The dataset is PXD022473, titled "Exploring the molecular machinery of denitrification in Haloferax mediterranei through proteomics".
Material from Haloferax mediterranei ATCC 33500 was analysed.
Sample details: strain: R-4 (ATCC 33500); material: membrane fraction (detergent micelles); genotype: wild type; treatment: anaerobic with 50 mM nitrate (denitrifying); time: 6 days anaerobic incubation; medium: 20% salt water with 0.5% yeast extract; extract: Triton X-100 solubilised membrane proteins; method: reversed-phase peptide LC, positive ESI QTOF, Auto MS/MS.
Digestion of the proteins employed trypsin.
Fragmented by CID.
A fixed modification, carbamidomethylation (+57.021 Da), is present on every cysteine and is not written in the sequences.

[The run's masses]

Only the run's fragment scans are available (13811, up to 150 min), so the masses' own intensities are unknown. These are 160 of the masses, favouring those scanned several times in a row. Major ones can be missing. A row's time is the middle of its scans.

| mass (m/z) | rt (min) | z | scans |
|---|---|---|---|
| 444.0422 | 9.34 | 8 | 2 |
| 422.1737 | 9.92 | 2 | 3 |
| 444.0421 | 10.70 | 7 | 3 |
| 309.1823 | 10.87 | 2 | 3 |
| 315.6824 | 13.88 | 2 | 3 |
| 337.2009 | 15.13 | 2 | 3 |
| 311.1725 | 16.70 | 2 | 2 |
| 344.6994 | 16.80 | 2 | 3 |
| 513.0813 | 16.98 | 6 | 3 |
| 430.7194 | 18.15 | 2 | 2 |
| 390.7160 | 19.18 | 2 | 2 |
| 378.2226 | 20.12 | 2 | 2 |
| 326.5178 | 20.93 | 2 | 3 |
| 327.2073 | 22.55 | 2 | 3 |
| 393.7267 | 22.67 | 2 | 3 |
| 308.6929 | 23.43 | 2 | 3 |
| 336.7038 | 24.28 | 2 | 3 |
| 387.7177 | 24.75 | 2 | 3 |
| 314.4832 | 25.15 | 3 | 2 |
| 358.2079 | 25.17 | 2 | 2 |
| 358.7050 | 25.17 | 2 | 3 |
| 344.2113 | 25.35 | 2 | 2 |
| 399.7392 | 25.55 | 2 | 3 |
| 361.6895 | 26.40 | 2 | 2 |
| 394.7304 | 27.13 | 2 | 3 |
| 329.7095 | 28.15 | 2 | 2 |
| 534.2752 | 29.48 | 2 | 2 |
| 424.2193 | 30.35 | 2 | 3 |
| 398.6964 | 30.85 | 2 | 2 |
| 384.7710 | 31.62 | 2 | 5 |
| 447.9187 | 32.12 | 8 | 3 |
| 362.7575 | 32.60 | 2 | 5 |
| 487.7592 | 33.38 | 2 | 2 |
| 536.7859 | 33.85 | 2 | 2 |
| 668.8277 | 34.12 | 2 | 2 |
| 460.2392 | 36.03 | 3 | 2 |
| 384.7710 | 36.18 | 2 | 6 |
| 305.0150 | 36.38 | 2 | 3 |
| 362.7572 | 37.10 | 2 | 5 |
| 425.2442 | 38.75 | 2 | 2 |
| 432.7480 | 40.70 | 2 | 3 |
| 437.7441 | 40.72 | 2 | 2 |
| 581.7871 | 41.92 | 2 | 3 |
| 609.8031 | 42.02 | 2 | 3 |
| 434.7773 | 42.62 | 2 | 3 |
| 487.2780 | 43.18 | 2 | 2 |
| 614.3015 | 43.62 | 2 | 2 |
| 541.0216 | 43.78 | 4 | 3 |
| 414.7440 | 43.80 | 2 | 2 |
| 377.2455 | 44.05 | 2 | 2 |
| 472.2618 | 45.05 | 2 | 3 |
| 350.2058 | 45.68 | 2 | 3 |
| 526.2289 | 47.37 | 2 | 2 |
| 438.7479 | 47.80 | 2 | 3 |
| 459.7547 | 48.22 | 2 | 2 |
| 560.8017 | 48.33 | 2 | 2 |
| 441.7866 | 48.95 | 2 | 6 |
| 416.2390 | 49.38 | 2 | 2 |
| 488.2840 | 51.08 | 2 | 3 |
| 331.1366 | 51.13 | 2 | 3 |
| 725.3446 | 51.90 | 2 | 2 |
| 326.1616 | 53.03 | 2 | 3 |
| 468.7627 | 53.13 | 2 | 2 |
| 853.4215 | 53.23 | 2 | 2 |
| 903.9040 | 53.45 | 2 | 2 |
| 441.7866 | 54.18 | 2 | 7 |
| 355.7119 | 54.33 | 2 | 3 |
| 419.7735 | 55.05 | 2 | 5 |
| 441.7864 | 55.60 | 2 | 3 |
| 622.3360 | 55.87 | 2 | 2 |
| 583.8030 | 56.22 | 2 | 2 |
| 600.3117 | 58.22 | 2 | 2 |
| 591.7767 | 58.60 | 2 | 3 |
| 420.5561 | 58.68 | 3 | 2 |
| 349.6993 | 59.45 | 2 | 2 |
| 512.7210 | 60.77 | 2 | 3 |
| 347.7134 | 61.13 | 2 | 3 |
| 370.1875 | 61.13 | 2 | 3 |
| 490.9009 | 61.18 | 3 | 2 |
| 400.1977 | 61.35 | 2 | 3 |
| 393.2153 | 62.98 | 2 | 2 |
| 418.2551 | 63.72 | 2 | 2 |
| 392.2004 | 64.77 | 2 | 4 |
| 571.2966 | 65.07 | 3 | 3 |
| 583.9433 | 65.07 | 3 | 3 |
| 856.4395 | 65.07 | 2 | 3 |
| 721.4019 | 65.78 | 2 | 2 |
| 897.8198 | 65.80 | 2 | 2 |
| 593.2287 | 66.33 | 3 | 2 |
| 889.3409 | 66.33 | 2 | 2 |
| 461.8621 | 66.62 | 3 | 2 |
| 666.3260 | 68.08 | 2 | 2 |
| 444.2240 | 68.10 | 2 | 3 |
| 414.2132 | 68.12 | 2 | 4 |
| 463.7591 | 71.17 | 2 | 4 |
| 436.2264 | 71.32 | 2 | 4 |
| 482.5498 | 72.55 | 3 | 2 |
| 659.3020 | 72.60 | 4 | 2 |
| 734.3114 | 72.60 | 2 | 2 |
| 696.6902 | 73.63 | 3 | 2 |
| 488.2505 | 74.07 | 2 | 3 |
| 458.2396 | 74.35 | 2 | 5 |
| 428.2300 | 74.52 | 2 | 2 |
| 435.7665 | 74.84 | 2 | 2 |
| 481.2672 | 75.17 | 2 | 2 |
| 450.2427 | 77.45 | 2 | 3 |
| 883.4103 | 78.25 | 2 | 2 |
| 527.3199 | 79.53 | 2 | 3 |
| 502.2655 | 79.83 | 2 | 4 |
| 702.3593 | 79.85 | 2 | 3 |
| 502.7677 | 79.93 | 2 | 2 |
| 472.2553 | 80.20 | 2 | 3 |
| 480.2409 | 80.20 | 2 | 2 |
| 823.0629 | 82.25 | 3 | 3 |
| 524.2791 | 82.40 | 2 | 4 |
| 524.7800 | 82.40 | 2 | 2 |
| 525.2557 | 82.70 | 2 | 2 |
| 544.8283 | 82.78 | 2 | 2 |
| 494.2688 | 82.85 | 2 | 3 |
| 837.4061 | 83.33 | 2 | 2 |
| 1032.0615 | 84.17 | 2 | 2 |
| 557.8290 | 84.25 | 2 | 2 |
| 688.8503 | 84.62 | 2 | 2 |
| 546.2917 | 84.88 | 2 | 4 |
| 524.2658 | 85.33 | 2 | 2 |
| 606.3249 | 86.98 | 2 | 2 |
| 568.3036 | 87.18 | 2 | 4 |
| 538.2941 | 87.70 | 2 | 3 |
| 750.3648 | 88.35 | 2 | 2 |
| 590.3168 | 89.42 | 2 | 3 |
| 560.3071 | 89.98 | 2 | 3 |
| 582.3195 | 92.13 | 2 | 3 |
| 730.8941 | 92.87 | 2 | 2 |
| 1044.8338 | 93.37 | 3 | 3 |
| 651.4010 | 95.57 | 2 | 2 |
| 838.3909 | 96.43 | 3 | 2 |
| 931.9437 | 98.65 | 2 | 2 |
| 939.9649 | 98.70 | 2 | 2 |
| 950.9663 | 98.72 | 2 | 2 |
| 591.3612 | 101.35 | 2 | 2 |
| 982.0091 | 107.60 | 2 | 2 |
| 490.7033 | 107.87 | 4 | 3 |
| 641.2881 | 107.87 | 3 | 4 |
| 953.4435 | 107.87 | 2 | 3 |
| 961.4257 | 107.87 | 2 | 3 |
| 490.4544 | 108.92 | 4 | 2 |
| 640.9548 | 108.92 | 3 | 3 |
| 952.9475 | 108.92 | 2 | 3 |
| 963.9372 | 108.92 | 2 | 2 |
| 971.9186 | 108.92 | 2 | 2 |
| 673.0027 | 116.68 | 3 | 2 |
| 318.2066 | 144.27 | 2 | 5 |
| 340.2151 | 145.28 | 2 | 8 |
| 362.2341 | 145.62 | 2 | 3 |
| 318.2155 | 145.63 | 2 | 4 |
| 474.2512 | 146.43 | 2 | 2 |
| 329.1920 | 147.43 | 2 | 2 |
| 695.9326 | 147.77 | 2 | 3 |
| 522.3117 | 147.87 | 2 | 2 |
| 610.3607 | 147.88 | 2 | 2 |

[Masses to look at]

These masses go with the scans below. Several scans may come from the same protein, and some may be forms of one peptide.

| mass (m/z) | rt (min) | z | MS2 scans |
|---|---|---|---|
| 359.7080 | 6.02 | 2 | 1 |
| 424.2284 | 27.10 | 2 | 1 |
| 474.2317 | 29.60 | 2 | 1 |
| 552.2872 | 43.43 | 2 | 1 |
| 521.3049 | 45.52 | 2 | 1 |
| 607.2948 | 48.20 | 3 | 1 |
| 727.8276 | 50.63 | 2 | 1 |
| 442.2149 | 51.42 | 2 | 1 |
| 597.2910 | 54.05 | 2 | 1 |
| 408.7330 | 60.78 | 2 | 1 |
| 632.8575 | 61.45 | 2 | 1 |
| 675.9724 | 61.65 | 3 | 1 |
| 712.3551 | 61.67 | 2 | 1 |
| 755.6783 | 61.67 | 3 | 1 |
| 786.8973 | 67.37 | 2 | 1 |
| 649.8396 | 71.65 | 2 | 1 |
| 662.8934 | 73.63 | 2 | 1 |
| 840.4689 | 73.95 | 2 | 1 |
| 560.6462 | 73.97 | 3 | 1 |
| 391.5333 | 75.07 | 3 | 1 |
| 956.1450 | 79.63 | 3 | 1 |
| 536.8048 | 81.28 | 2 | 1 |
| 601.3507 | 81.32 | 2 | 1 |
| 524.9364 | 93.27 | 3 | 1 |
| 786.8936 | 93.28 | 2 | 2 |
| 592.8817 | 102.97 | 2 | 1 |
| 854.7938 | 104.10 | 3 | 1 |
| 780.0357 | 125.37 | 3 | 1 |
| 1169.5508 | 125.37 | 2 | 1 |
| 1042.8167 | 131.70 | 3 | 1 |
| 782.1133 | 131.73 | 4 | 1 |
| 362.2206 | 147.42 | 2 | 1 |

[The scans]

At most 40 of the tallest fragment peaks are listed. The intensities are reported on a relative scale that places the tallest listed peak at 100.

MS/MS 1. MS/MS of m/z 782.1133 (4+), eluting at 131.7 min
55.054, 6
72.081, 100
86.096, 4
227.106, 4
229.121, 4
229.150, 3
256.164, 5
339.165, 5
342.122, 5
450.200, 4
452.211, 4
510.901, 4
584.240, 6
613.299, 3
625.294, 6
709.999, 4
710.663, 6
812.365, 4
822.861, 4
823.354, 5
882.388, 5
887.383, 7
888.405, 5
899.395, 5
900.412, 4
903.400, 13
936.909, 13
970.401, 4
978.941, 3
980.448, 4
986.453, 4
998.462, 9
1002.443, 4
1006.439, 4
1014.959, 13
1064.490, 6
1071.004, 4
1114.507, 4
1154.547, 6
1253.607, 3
Top candidate: LPEDEIDSVVGVVENFEDHVPEWMANR
Confidence: 90%
From: Small ribosomal subunit protein uS13 (rps13P, I3R8A9)
Peak identities:
  72.08 imm V
  86.10 imm L/I
  256.16 int(VVG)
  339.17 y5++
  452.21 y7++
  510.90 y12+++
  710.00 y18+++
  812.37 b7+
  822.86 y13++
  887.38 y14++
  899.40 b8+
  903.40 y7+
  936.91 y15++
  980.45 b9-H2O+
  986.45 y16++
  998.46 b9+
  1006.44 y17-NH3++
  1014.96 y17++
  1064.49 y18++
  1154.55 b11+
  1253.61 b12+

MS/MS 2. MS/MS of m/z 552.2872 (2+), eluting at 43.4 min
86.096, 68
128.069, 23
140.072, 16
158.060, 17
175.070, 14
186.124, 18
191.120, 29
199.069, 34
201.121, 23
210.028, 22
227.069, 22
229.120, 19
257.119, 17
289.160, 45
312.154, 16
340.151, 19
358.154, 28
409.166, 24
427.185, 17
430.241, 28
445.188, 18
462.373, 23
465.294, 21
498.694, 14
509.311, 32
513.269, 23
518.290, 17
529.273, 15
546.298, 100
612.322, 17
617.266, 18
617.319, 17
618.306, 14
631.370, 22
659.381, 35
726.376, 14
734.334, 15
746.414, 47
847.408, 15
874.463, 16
Top candidate: EDISLSVANR
Confidence: 90%
From: Heat-shock protein Hsp20 (hsp20_2, I3R1P2)
Peak identities:
  86.10 imm L/I
  201.12 int(IS)
  227.07 b2-H2O+
  289.16 y2+
  340.15 b3-H2O+
  427.19 b4-H2O+
  445.19 b4+
  529.27 y5-NH3+
  546.30 y5+
  659.38 y6+
  746.41 y7+

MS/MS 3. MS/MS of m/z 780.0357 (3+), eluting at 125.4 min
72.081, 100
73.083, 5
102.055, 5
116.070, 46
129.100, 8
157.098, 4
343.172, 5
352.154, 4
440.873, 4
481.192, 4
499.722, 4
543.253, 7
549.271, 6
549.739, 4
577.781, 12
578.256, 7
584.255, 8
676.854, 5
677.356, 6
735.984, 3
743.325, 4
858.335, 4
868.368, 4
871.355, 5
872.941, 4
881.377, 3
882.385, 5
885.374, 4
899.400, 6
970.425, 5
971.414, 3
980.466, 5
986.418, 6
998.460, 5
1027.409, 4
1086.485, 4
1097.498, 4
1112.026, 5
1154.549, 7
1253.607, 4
Against scan 1, the neutral mass is about 787.34 Da lighter. Shared peaks include scan 1's b8+, b9+, b11+ and b12+. Moved by the same mass, divided by the ion's charge: that scan's y15++ to 543.25 (y9++ here).
Top candidate: LPEDEIDSVVGVVENFEDHVP
Confidence: 90%
From: Small ribosomal subunit protein uS13 (rps13P, I3R8A9)
Peak identities:
  72.08 imm V
  73.08 imm V M+1
  102.06 imm E
  116.07 y1+
  129.10 int(VG-CO)
  157.10 int(VG)
  543.25 y9++
  578.26 y5-H2O+
  584.26 b5+
  743.33 y6+
  881.38 b8-H2O+
  899.40 b8+
  980.47 b9-H2O+
  986.42 y8+
  998.46 b9+
  1112.03 b20++
  1154.55 b11+
  1253.61 b12+

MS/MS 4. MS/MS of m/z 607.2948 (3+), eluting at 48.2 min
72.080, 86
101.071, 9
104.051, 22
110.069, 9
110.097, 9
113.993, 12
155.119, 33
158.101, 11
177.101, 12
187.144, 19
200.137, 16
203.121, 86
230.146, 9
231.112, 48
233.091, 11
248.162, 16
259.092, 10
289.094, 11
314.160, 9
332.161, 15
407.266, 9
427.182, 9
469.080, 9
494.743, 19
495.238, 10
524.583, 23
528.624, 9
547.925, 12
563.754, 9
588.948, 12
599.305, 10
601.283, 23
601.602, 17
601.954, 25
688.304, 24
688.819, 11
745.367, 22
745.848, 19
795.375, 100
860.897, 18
Top candidate: VMTLSEGNHFVDGGQTK
Confidence: 90%
From: Uncharacterized protein (HFX_1138, I3R3P4)
Peak identities:
  72.08 imm V
  101.07 imm Q
  104.05 imm M
  110.07 imm H
  203.12 a2+
  230.15 y2-H2O+
  231.11 b2+
  248.16 y2+
  332.16 b3+
  494.74 y9++
  601.28 p-H2O+++
  601.60 p-NH3+++
  688.30 y13++
  795.38 y15++
  860.90 y16++

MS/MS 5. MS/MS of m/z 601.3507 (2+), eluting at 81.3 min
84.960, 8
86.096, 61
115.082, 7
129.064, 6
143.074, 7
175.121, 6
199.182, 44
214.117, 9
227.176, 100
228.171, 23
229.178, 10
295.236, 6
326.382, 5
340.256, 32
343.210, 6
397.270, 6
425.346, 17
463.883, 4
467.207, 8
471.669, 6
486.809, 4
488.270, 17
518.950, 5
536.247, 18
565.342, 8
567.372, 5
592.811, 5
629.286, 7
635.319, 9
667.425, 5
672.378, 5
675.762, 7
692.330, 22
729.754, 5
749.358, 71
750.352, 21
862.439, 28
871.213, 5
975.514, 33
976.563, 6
Top candidate: LLLLGGVEMTR
Confidence: 99%
From: CBS domain-containing protein (HFX_0995, I3R3A3)
Peak identities:
  86.10 imm L/I
  175.12 y1+
  199.18 a2+
  214.12 int(GGV)
  227.18 b2+
  340.26 b3+
  488.27 y9++
  536.25 y4+
  635.32 y5+
  692.33 y6+
  749.36 y7+
  862.44 y8+
  975.51 y9+

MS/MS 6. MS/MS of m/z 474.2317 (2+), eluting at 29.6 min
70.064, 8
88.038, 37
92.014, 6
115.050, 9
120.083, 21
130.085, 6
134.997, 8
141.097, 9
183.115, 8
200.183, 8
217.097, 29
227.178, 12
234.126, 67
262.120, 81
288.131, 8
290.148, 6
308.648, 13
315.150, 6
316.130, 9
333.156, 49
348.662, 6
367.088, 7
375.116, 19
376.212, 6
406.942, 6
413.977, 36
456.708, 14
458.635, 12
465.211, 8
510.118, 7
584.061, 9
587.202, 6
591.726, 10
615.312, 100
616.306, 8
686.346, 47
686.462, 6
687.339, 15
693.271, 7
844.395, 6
Top candidate: NFAPVEDR
Confidence: 90%
From: Transcriptional regulator GfcR (pyrE, I3R3J5)
Peak identities:
  70.06 imm P
  120.08 imm F
  234.13 a2+
  262.12 b2+
  290.15 y2+
  315.15 b3-H2O+
  316.13 b3-NH3+
  333.16 b3+
  615.31 y5+
  686.35 y6+

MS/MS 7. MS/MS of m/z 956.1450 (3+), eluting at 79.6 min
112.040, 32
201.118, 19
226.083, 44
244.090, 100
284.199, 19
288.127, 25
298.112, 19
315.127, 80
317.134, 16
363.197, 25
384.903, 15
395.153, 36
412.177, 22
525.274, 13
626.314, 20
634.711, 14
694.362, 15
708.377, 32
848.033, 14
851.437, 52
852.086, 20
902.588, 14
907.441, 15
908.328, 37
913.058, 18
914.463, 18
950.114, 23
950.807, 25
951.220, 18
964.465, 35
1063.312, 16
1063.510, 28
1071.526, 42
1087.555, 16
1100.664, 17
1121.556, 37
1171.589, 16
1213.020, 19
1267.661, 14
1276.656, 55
Top candidate: [Acetyl]-SNAPLTVTLNDERPHDLSVAPSFSTR
Confidence: 90%
From: Uncharacterized protein (HFX_1138, I3R3P4)
Peak identities:
  226.08 b2-H2O+
  244.09 b2+
  315.13 b3+
  363.20 y3+
  395.15 b4-NH3+
  412.18 b4+
  525.27 b5+
  626.31 b6+
  851.44 y23+++
  907.44 y16++
  964.47 y17++
  1071.53 y19++
  1171.59 y21++
  1267.66 y23-H2O++
  1276.66 y23++

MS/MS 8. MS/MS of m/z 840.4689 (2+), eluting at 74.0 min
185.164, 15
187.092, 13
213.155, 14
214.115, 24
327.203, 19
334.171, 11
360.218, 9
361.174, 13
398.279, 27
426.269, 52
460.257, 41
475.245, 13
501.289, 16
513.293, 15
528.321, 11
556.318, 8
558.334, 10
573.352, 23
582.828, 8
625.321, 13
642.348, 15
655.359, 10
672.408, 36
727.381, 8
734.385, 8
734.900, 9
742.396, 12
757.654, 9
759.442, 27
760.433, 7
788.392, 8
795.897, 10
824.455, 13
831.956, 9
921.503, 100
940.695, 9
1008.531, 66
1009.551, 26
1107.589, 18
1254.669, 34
Top candidate: LVNVFVSPPPEPVTGK
Confidence: 90%
From: Uncharacterized protein (HFX_1138, I3R3P4)
Peak identities:
  185.16 a2+
  327.20 b3+
  426.27 b4+
  460.26 int(VNVF)
  556.32 b5-NH3+
  672.41 b6+
  734.39 y14++
  759.44 b7+
  824.46 y8+
  831.96 p-NH3++
  921.50 y9+
  1008.53 y10+
  1107.59 y11+
  1254.67 y12+

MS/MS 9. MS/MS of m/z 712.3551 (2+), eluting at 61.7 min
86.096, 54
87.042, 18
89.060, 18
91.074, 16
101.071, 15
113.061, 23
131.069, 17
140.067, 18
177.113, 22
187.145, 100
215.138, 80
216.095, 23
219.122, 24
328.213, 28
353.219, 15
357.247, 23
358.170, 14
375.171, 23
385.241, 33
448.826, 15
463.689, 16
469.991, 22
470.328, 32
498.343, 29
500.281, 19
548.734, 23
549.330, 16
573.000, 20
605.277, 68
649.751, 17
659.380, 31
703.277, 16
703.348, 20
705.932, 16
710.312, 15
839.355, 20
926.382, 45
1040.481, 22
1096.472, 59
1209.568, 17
Top candidate: TLLGLSEGYDEAR
Confidence: 99%
From: Uncharacterized protein (C439_09105, M0J4S3)
Peak identities:
  86.10 imm L/I
  187.15 a2+
  215.14 b2+
  357.25 a4+
  358.17 y3-NH3+
  385.24 b4+
  463.69 y8++
  703.35 p-H2O++
  710.31 y6+
  839.36 y7+
  926.38 y8+
  1096.47 y10+
  1209.57 y11+

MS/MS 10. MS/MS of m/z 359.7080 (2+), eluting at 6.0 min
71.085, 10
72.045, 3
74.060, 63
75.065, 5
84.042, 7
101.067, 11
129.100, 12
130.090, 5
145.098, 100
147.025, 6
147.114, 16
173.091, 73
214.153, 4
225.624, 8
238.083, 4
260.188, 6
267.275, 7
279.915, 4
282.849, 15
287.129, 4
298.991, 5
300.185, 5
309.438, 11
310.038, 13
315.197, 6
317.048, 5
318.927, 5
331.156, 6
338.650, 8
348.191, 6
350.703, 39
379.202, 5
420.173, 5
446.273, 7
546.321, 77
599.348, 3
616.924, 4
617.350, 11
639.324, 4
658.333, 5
Top candidate: TATGQIK
Confidence: 90%
From: DoxX family membrane protein (HFX_0721, I3R2I4)
Peak identities:
  74.06 a1+
  129.10 y1-H2O+
  145.10 a2+
  147.11 y1+
  173.09 b2+
  300.19 y6-H2O++
  331.16 b4+
  350.70 p-H2O++
  546.32 y5+
  599.35 y6-H2O+
  617.35 y6+

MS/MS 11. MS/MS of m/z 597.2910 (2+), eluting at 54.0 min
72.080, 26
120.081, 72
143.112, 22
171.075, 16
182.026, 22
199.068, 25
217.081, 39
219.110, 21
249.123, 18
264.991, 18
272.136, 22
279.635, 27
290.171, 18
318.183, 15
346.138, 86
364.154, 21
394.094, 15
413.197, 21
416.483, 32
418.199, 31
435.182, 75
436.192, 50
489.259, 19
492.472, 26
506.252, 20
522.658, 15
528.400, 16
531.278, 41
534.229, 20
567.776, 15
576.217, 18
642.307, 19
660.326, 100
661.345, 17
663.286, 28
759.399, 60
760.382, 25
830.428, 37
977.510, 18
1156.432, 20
Top candidate: DTFAVELENR
Confidence: 99%
From: Uncharacterized protein (HFX_1138, I3R3P4)
Peak identities:
  72.08 imm V
  120.08 imm F
  199.07 b2-H2O+
  217.08 b2+
  219.11 int(FA)
  249.12 int(TF)
  272.14 y2-NH3+
  346.14 b3-H2O+
  364.15 b3+
  418.20 y3+
  435.18 b4+
  489.26 y8++
  531.28 y4+
  642.31 y5-H2O+
  660.33 y5+
  663.29 b6+
  759.40 y6+
  830.43 y7+
  977.51 y8+

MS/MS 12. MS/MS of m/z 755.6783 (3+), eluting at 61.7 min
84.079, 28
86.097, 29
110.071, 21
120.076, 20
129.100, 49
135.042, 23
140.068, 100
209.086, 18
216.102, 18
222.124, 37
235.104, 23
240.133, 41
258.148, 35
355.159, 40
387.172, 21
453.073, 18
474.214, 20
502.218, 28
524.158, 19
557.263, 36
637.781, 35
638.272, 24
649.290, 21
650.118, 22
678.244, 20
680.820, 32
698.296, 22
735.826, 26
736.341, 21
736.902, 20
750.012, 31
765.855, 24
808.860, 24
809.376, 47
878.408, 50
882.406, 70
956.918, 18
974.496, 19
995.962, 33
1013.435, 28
Top candidate: [Gln->pyro-Glu]-QKDFFSGETNHITGSDLEEK
Confidence: 90%
From: Small ribosomal subunit protein uS13 (rps13P, I3R8A9)
Peak identities:
  86.10 imm L/I
  110.07 imm H
  129.10 y1-H2O+
  222.12 b2-H2O+
  240.13 b2+
  258.15 y2-H2O+
  355.16 b3+
  637.78 b11++
  649.29 b5+
  735.83 b13-H2O++
  736.34 b6+
  750.01 p-NH3+++
  808.86 y15++
  878.41 y8+
  882.41 y16++

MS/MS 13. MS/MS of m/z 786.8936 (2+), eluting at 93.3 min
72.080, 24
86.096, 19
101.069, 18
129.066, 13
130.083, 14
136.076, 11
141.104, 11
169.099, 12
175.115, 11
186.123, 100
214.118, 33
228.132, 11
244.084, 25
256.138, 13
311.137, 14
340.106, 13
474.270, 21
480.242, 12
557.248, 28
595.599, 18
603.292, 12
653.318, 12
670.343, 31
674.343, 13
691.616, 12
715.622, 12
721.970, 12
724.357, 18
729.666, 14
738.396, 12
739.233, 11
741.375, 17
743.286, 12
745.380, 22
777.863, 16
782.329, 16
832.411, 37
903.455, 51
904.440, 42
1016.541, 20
Top candidate: NVDDLIASAAELADR
Confidence: 99%
From: Transcriptional regulator GfcR (pyrE, I3R3J5)
Peak identities:
  72.08 imm V
  86.10 imm L/I
  186.12 a2+
  214.12 b2+
  311.14 b3-H2O+
  474.27 y4+
  557.25 b5+
  653.32 b6-NH3+
  670.34 b6+
  674.34 y6+
  724.36 b7-NH3+
  741.38 b7+
  745.38 y7+
  832.41 y8+
  903.46 y9+
  1016.54 y10+

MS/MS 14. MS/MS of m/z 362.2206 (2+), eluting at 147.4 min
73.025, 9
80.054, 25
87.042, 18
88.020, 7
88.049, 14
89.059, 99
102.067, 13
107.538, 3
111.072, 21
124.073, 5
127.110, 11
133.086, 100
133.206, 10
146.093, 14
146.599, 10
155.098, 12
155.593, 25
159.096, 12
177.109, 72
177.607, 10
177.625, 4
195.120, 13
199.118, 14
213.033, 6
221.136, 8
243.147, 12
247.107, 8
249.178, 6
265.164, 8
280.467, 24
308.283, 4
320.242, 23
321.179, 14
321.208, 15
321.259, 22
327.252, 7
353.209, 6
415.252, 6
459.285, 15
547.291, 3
Top candidate: unknown

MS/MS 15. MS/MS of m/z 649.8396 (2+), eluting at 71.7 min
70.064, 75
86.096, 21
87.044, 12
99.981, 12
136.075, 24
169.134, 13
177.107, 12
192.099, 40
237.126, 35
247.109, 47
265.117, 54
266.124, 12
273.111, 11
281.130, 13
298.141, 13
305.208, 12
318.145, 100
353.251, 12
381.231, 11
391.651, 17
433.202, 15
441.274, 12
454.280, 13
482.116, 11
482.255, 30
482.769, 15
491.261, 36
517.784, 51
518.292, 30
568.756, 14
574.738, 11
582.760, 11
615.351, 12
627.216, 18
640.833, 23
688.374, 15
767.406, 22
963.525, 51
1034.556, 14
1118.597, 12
Top candidate: YTAPVLYGWTK
Confidence: 99%
From: CBS domain-containing protein (HFX_0995, I3R3A3)
Peak identities:
  70.06 imm P
  86.10 imm L/I
  136.08 imm Y
  237.13 a2+
  247.11 b2-H2O+
  265.12 b2+
  318.15 b3-H2O+
  433.20 b4+
  491.26 y4+
  517.78 y9++
  640.83 p-H2O++
  767.41 y6+
  963.53 y8+
  1034.56 y9+

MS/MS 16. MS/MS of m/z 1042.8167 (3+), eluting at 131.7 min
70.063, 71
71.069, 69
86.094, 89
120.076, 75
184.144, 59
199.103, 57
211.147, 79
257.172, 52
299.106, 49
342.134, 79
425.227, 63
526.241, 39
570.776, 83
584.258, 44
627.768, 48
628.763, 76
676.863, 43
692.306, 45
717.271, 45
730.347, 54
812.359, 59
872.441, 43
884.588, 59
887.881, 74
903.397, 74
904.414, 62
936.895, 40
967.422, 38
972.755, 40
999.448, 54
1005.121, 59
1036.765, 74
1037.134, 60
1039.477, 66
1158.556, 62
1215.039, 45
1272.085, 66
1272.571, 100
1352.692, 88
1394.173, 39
Top candidate: unassigned

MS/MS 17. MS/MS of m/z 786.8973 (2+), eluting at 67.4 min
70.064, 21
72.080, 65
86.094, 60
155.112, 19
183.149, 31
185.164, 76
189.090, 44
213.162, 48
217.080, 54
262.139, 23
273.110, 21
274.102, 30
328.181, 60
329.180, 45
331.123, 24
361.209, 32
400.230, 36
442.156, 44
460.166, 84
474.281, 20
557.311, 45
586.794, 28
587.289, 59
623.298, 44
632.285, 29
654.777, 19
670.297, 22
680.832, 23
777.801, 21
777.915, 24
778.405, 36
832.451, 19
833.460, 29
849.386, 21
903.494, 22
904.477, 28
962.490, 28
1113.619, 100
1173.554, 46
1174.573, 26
Top candidate: SEGGEPLACVVIVDK
Confidence: 99%
From: Transcriptional regulator GfcR (pyrE, I3R3J5)
Peak identities:
  70.06 imm P
  72.08 imm V
  86.09 imm L/I
  189.09 a2+
  217.08 b2+
  262.14 y2+
  274.10 b3+
  331.12 b4+
  361.21 y3+
  442.16 b5-H2O+
  460.17 b5+
  474.28 y4+
  557.31 y10++
  670.30 b7+
  832.45 y7+
  903.49 y8+
  1113.62 y10+

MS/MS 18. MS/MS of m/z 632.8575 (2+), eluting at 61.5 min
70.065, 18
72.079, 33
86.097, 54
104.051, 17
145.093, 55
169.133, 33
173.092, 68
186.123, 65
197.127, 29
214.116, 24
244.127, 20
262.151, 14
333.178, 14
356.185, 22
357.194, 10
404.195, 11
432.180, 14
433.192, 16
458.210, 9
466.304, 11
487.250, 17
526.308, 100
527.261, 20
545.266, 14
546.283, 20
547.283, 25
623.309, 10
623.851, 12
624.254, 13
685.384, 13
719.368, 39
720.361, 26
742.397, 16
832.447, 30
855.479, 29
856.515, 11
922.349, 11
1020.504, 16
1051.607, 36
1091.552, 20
Top candidate: NVPVLGVVPNEK
Confidence: 50%
From: Cobyrinic acid ac-diamide synthase (pta, I3R3A5), if the peptide is right
Peak identities:
  70.07 imm P
  72.08 imm V
  86.10 imm L/I
  169.13 int(VP-CO)
  186.12 a2+
  197.13 int(VP)
  214.12 b2+
  487.25 y4+
  526.31 y10++
  623.85 p-H2O++
  685.38 y6+
  742.40 y7+
  855.48 y8+
  1051.61 y10+

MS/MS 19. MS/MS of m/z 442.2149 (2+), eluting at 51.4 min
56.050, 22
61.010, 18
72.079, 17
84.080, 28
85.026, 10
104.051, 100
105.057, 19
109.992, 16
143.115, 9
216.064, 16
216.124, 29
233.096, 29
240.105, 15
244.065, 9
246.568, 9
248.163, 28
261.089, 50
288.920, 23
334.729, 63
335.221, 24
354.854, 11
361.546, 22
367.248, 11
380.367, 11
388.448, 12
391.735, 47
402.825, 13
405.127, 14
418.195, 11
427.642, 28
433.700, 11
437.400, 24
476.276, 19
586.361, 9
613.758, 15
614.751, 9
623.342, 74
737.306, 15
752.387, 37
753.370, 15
Top candidate: MEFDLTK
Confidence: 98%
From: Uncharacterized protein (C439_06185, M0IZK5)
Peak identities:
  104.05 imm M
  105.06 imm M M+1
  233.10 a2+
  248.16 y2+
  261.09 b2+
  433.70 p-NH3++
  476.28 y4+
  623.34 y5+
  737.31 b6+
  752.39 y6+

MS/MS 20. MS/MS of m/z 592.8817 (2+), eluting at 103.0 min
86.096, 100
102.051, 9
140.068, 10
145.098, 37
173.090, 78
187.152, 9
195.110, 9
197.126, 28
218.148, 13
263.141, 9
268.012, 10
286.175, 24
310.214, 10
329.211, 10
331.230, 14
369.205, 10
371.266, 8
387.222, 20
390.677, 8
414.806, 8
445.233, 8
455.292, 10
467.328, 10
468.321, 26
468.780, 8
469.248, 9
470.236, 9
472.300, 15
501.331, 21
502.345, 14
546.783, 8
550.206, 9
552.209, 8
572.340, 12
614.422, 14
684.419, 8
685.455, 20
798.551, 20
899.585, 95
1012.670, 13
Top candidate: TAITLALGLLAK
Confidence: 99%
From: Cobyrinic acid ac-diamide synthase (pta, I3R3A5)
Peak identities:
  86.10 imm L/I
  145.10 a2+
  173.09 b2+
  218.15 y2+
  286.18 b3+
  331.23 y3+
  369.21 b4-H2O+
  387.22 b4+
  501.33 y5+
  614.42 y6+
  684.42 b7+
  685.46 y7+
  798.55 y8+
  899.59 y9+
  1012.67 y10+

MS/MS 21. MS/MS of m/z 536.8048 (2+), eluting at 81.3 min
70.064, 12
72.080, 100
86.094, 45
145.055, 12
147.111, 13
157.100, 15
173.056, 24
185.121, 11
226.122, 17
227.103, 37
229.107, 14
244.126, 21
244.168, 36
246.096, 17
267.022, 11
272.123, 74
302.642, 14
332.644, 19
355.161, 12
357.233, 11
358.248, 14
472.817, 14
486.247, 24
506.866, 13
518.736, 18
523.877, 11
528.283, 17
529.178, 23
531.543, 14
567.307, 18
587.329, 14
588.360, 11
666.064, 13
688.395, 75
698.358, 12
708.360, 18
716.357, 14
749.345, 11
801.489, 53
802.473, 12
Top candidate: N[Deamidated]GVLTVMLPK
Confidence: 98%
From: Heat-shock protein Hsp20 (hsp20_2, I3R1P2)
Peak identities:
  70.06 imm P
  72.08 imm V
  86.09 imm L/I
  147.11 y1+
  173.06 b2+
  244.13 a3+
  244.17 y2+
  272.12 b3+
  486.25 b5+
  528.28 p-NH3++
  567.31 b6-H2O+
  688.40 y6+
  698.36 b7-H2O+
  716.36 b7+
  801.49 y7+

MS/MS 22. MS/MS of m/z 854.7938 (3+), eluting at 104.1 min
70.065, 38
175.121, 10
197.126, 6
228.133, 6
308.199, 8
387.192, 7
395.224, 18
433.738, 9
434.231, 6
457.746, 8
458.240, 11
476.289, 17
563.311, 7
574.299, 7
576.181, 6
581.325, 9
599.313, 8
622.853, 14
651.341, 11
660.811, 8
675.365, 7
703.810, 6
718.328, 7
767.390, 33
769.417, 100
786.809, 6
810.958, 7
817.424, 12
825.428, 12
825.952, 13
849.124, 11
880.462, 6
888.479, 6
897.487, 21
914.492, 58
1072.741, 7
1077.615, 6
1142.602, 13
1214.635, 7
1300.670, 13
Top candidate: RLDDVAVPPLSVSADLPVSDLIDR
Confidence: 90%
From: CBS domain-containing protein (HFX_0995, I3R3A3)
Peak identities:
  70.07 imm P
  175.12 y1+
  197.13 int(VP)
  395.22 int(PPLS)
  433.74 b8++
  457.75 y8++
  581.33 int(PPLSVS)
  599.31 b5+
  622.85 b12-H2O++
  675.37 b13++
  769.42 b7+
  849.12 p-NH3+++
  888.48 y17-H2O++
  897.49 y17++
  914.49 y8+
  1142.60 y10+
  1300.67 y12+

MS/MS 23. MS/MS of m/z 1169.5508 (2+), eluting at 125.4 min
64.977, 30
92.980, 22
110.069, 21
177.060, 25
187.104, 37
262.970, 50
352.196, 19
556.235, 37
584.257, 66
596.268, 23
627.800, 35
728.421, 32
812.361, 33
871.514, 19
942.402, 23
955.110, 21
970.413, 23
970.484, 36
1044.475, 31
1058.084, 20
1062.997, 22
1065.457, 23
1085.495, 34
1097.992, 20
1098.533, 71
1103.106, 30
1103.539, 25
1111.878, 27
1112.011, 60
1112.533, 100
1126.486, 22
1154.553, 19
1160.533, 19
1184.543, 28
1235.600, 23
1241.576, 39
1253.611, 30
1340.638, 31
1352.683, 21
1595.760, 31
Same neutral mass as scan 3, at another charge and at about the same time. Shared peaks include scan 3's b5+, b11+, b12+ and b20++.
Top candidate: LPEDEIDSVVGVVENFEDHVP
Confidence: 99%
From: Small ribosomal subunit protein uS13 (rps13P, I3R8A9)
Peak identities:
  110.07 imm H
  352.20 y3+
  584.26 b5+
  596.27 y5+
  812.36 b7+
  1085.50 y9+
  1112.01 b20++
  1154.55 b11+
  1160.53 p-H2O++
  1184.54 y10+
  1235.60 b12-H2O+
  1241.58 y11+
  1253.61 b12+
  1340.64 y12+
  1352.68 b13+
  1595.76 b15+

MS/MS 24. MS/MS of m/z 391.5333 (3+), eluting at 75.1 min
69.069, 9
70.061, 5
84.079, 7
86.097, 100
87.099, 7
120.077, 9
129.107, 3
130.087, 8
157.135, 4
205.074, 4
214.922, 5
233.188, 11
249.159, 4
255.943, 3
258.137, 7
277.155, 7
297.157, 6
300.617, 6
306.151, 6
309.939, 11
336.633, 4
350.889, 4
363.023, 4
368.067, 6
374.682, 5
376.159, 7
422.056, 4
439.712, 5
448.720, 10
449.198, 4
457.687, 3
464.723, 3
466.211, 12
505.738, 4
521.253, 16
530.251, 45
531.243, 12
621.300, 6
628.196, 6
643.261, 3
Top candidate: unknown

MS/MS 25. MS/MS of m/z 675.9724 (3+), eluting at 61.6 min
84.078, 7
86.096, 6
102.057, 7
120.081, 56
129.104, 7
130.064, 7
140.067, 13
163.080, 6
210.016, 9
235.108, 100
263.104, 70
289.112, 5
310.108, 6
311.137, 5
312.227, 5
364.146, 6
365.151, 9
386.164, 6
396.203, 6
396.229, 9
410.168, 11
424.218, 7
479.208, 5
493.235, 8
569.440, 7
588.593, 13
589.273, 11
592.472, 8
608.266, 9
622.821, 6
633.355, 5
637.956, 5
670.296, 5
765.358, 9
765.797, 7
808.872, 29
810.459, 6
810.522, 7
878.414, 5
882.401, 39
Compared with scan 12, this peptide measures about 239.12 Da lighter. The peaks in common include that scan's y8+, y15++ and y16++. Shifted by that mass: scan 12's b5+ to 410.17 (b3+ here).
Top candidate: DFFSGETNHITGSDLEEK
Confidence: 60%
From: Small ribosomal subunit protein uS13 (rps13P, I3R8A9), if the peptide is right
Peak identities:
  86.10 imm L/I
  120.08 imm F
  235.11 a2+
  263.10 b2+
  410.17 b3+
  670.30 p-NH3+++
  765.36 y14++
  808.87 y15++
  878.41 y8+
  882.40 y16++

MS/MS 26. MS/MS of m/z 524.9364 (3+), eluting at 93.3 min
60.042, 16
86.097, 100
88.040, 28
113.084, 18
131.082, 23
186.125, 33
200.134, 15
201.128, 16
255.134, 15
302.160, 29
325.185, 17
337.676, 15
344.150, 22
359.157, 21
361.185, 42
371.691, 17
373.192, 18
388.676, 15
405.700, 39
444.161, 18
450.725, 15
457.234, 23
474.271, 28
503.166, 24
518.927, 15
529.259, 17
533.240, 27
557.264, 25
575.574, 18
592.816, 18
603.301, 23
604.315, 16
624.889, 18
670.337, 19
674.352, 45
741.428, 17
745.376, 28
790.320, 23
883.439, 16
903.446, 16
Same neutral mass as scan 13, in a different charge state and at about the same time. The peaks in common include scan 13's b6+, y4+, y6+, y7+ and y9+.
Top candidate: NVDDLIASAAELADR
Confidence: 90%
From: Transcriptional regulator GfcR (pyrE, I3R3J5)
Peak identities:
  86.10 imm L/I
  88.04 imm D
  186.13 a2+
  302.16 y5++
  337.68 y6++
  344.15 y3-NH3+
  359.16 int(SAAE)
  361.19 y3+
  373.19 y7++
  457.23 y4-NH3+
  474.27 y4+
  518.93 p-H2O+++
  529.26 a5+
  557.26 b5+
  603.30 y5+
  670.34 b6+
  674.35 y6+
  745.38 y7+
  903.45 y9+

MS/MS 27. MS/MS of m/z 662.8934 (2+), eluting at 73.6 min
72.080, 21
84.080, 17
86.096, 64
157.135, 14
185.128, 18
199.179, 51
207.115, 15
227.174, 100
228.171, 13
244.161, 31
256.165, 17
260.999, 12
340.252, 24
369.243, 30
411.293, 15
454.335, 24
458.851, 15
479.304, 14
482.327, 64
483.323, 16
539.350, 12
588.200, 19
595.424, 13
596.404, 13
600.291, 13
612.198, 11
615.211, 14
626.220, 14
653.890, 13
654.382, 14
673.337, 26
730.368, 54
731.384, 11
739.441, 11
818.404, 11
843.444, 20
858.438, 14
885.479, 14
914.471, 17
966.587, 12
Top candidate: LLIAALGSQVDPK
Confidence: 99%
From: Uridylate kinase (pyrH, I3R5Y3)
Peak identities:
  72.08 imm V
  84.08 imm K-NH3
  86.10 imm L/I
  185.13 int(IA)
  199.18 a2+
  227.17 b2+
  244.16 y2+
  256.17 int(IAA)
  340.25 b3+
  369.24 int(LIAA)
  411.29 b4+
  454.34 a5+
  482.33 b5+
  595.42 b6+
  653.89 p-H2O++
  654.38 p-NH3++
  673.34 y6+
  730.37 y7+
  843.44 y8+
  914.47 y9+
  966.59 b10+

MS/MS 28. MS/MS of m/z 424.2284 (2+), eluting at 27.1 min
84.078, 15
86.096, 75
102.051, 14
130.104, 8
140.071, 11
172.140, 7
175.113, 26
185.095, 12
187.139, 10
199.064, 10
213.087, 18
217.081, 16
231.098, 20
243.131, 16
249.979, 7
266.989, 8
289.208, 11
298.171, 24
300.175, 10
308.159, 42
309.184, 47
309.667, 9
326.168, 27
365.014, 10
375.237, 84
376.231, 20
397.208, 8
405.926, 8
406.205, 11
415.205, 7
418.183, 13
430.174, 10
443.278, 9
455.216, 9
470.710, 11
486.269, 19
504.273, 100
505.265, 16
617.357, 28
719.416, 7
Top candidate: ETIESIR
Confidence: 80%
From: Transcriptional regulator GfcR (pyrE, I3R3J5), if the peptide is right
Peak identities:
  86.10 imm L/I
  213.09 b2-H2O+
  217.08 int(ES)
  231.10 b2+
  243.13 int(IE)
  300.18 y5-H2O++
  309.18 y5++
  326.17 b3-H2O+
  375.24 y3+
  455.22 b4-H2O+
  486.27 y4-H2O+
  504.27 y4+
  617.36 y5+

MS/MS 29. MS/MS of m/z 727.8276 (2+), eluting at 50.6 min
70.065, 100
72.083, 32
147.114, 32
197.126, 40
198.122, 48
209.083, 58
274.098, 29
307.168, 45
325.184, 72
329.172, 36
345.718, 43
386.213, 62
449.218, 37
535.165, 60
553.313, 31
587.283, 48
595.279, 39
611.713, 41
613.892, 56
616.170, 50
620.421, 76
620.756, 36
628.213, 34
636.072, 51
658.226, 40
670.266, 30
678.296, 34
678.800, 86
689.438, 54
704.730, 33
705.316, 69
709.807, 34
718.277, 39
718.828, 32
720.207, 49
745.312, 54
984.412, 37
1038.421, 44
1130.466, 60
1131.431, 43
Top candidate: VPQFDGSEFEGSR
Confidence: 90%
From: CBS domain-containing protein (HFX_0995, I3R3A3)
Peak identities:
  70.07 imm P
  197.13 b2+
  325.18 b3+
  587.28 b5+
  595.28 y5+
  620.76 y11-H2O++
  678.30 y12++
  718.83 p-H2O++
  1130.47 y10+

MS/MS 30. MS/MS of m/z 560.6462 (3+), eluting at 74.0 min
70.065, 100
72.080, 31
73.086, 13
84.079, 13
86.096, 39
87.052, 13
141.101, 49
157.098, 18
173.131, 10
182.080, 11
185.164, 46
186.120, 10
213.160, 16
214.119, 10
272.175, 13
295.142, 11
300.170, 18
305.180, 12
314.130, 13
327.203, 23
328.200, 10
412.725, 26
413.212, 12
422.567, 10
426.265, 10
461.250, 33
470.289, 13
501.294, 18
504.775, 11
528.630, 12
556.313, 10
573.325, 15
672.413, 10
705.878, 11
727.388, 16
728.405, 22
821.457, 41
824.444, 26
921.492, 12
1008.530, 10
Same neutral mass as scan 8, at another charge and at about the same time. Shared peaks include that scan's b3+, b4+, b6+, y8+, y9+ and y10+.
Top candidate: LVNVFVSPPPEPVTGK
Confidence: 99%
From: Uncharacterized protein (HFX_1138, I3R3P4)
Peak identities:
  70.07 imm P
  72.08 imm V
  84.08 imm K-NH3
  86.10 imm L/I
  185.16 a2+
  213.16 b2+
  214.12 int(VN)
  305.18 y3+
  327.20 b3+
  412.73 y8++
  426.27 b4+
  461.25 y9++
  501.29 y5+
  504.78 y10++
  556.31 b5-NH3+
  573.33 b5+
  672.41 b6+
  727.39 y7+
  824.44 y8+
  921.49 y9+
  1008.53 y10+

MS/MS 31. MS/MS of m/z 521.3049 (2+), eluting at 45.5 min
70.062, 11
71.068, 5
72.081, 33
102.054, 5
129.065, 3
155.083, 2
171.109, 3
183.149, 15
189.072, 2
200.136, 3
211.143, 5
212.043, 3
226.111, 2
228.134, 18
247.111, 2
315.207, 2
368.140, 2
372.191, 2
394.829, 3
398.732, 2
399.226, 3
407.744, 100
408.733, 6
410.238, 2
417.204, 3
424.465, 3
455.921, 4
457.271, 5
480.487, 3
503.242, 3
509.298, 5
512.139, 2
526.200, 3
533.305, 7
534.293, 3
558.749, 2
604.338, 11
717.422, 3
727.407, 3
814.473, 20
Top candidate: AGVPLATAVSR
Confidence: 99%
From: Transcriptional regulator GfcR (pyrE, I3R3J5)
Peak identities:
  70.06 imm P
  72.08 imm V
  129.07 b2+
  183.15 int(PL-CO)
  200.14 a3+
  211.14 int(PL)
  228.13 b3+
  398.73 y8-H2O++
  399.23 y8-NH3++
  407.74 y8++
  457.27 y9++
  509.30 b6+
  533.31 y5+
  604.34 y6+
  717.42 y7+
  814.47 y8+

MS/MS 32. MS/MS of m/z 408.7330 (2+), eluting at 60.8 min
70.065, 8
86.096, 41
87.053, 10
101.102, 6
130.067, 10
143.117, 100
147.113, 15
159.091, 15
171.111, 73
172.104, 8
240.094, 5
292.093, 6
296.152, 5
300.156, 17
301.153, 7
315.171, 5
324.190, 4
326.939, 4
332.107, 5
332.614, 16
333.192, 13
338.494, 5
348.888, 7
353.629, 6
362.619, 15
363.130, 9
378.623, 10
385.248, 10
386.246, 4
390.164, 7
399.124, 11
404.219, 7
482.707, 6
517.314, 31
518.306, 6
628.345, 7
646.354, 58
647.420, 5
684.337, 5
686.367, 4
Top candidate: GLELAWK
Confidence: 90%
From: CBS domain-containing protein (HFX_0995, I3R3A3)
Peak identities:
  86.10 imm L/I
  143.12 a2+
  147.11 y1+
  159.09 imm W
  171.11 b2+
  300.16 b3+
  315.17 y5-NH3++
  333.19 y2+
  517.31 y4+
  628.35 y5-H2O+
  646.35 y5+

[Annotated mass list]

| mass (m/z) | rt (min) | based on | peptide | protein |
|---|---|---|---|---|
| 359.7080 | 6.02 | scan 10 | TATGQIK | DoxX family membrane protein (I3R2I4) |
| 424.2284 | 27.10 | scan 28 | ETIESIR (uncertain) | pyrE, if the peptide is right |
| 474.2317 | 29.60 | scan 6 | NFAPVEDR | pyrE |
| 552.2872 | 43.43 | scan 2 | EDISLSVANR | Heat-shock protein Hsp20 (I3R1P2) |
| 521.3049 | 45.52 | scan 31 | AGVPLATAVSR | pyrE |
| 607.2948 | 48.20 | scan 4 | VMTLSEGNHFVDGGQTK | Uncharacterized protein (I3R3P4) |
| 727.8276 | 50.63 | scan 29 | VPQFDGSEFEGSR | CBS domain-containing protein (I3R3A3) |
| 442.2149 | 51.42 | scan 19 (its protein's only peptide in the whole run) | MEFDLTK | Uncharacterized protein (M0IZK5) (rests on one peptide) |
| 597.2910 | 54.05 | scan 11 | DTFAVELENR | Uncharacterized protein (I3R3P4) |
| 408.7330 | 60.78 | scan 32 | GLELAWK | CBS domain-containing protein (I3R3A3) |
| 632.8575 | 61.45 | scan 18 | NVPVLGVVPNEK (only a guess) | pta, if the peptide is right |
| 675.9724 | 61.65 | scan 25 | DFFSGETNHITGSDLEEK (uncertain) | rps13P, if the peptide is right |
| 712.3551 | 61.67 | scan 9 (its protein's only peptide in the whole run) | TLLGLSEGYDEAR | Uncharacterized protein (M0J4S3) (rests on one peptide) |
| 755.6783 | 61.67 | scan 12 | [Gln->pyro-Glu]-QKDFFSGETNHITGSDLEEK | rps13P |
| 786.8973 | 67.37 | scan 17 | SEGGEPLACVVIVDK | pyrE |
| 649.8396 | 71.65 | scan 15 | YTAPVLYGWTK | CBS domain-containing protein (I3R3A3) |
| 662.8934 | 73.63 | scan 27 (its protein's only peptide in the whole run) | LLIAALGSQVDPK | pyrH (rests on one peptide) |
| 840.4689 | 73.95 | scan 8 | LVNVFVSPPPEPVTGK | Uncharacterized protein (I3R3P4) |
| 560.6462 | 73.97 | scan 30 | LVNVFVSPPPEPVTGK | Uncharacterized protein (I3R3P4) |
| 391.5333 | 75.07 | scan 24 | unknown | - |
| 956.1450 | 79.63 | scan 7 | [Acetyl]-SNAPLTVTLNDERPHDLSVAPSFSTR | Uncharacterized protein (I3R3P4) |
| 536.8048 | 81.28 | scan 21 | N[Deamidated]GVLTVMLPK | Heat-shock protein Hsp20 (I3R1P2) |
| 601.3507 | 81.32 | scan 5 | LLLLGGVEMTR | CBS domain-containing protein (I3R3A3) |
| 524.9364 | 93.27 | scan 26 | NVDDLIASAAELADR | pyrE |
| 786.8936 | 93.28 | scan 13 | NVDDLIASAAELADR | pyrE |
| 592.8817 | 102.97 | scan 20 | TAITLALGLLAK | pta |
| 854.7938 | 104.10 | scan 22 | RLDDVAVPPLSVSADLPVSDLIDR | CBS domain-containing protein (I3R3A3) |
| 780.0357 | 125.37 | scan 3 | LPEDEIDSVVGVVENFEDHVP | rps13P |
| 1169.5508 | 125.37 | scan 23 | LPEDEIDSVVGVVENFEDHVP | rps13P |
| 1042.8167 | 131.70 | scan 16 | unknown | - |
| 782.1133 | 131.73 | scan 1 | LPEDEIDSVVGVVENFEDHVPEWMANR | rps13P |
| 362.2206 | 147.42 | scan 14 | unknown | - |

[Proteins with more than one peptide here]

- Scans 1, 3, 12 and 23: 3 peptides of Small ribosomal subunit protein uS13 (rps13P, I3R8A9). These scans cover residues 67-113 of its 166 residues. Scan 25 may belong here too.
- Scans 2 and 21: 2 peptides of Heat-shock protein Hsp20 (hsp20_2, I3R1P2). These scans cover residues 66-75 and 125-134 of its 148 residues.
- Scans 4, 7, 8, 11 and 30: 4 peptides of Uncharacterized protein (HFX_1138, I3R3P4). These scans cover residues 2-37 and 54-86 of its 192 residues.
- Scans 5, 15, 22, 29 and 32: 5 peptides of CBS domain-containing protein (HFX_0995, I3R3A3). These scans cover residues 33-52, 137-147, 163-173 and 298-321 of its 365 residues.
- Scans 6, 13, 17, 26 and 31: 4 peptides of Transcriptional regulator GfcR (pyrE, I3R3J5). These scans cover residues 3-17, 101-111, 142-149 and 173-187 of its 210 residues. Scan 28 may belong here too.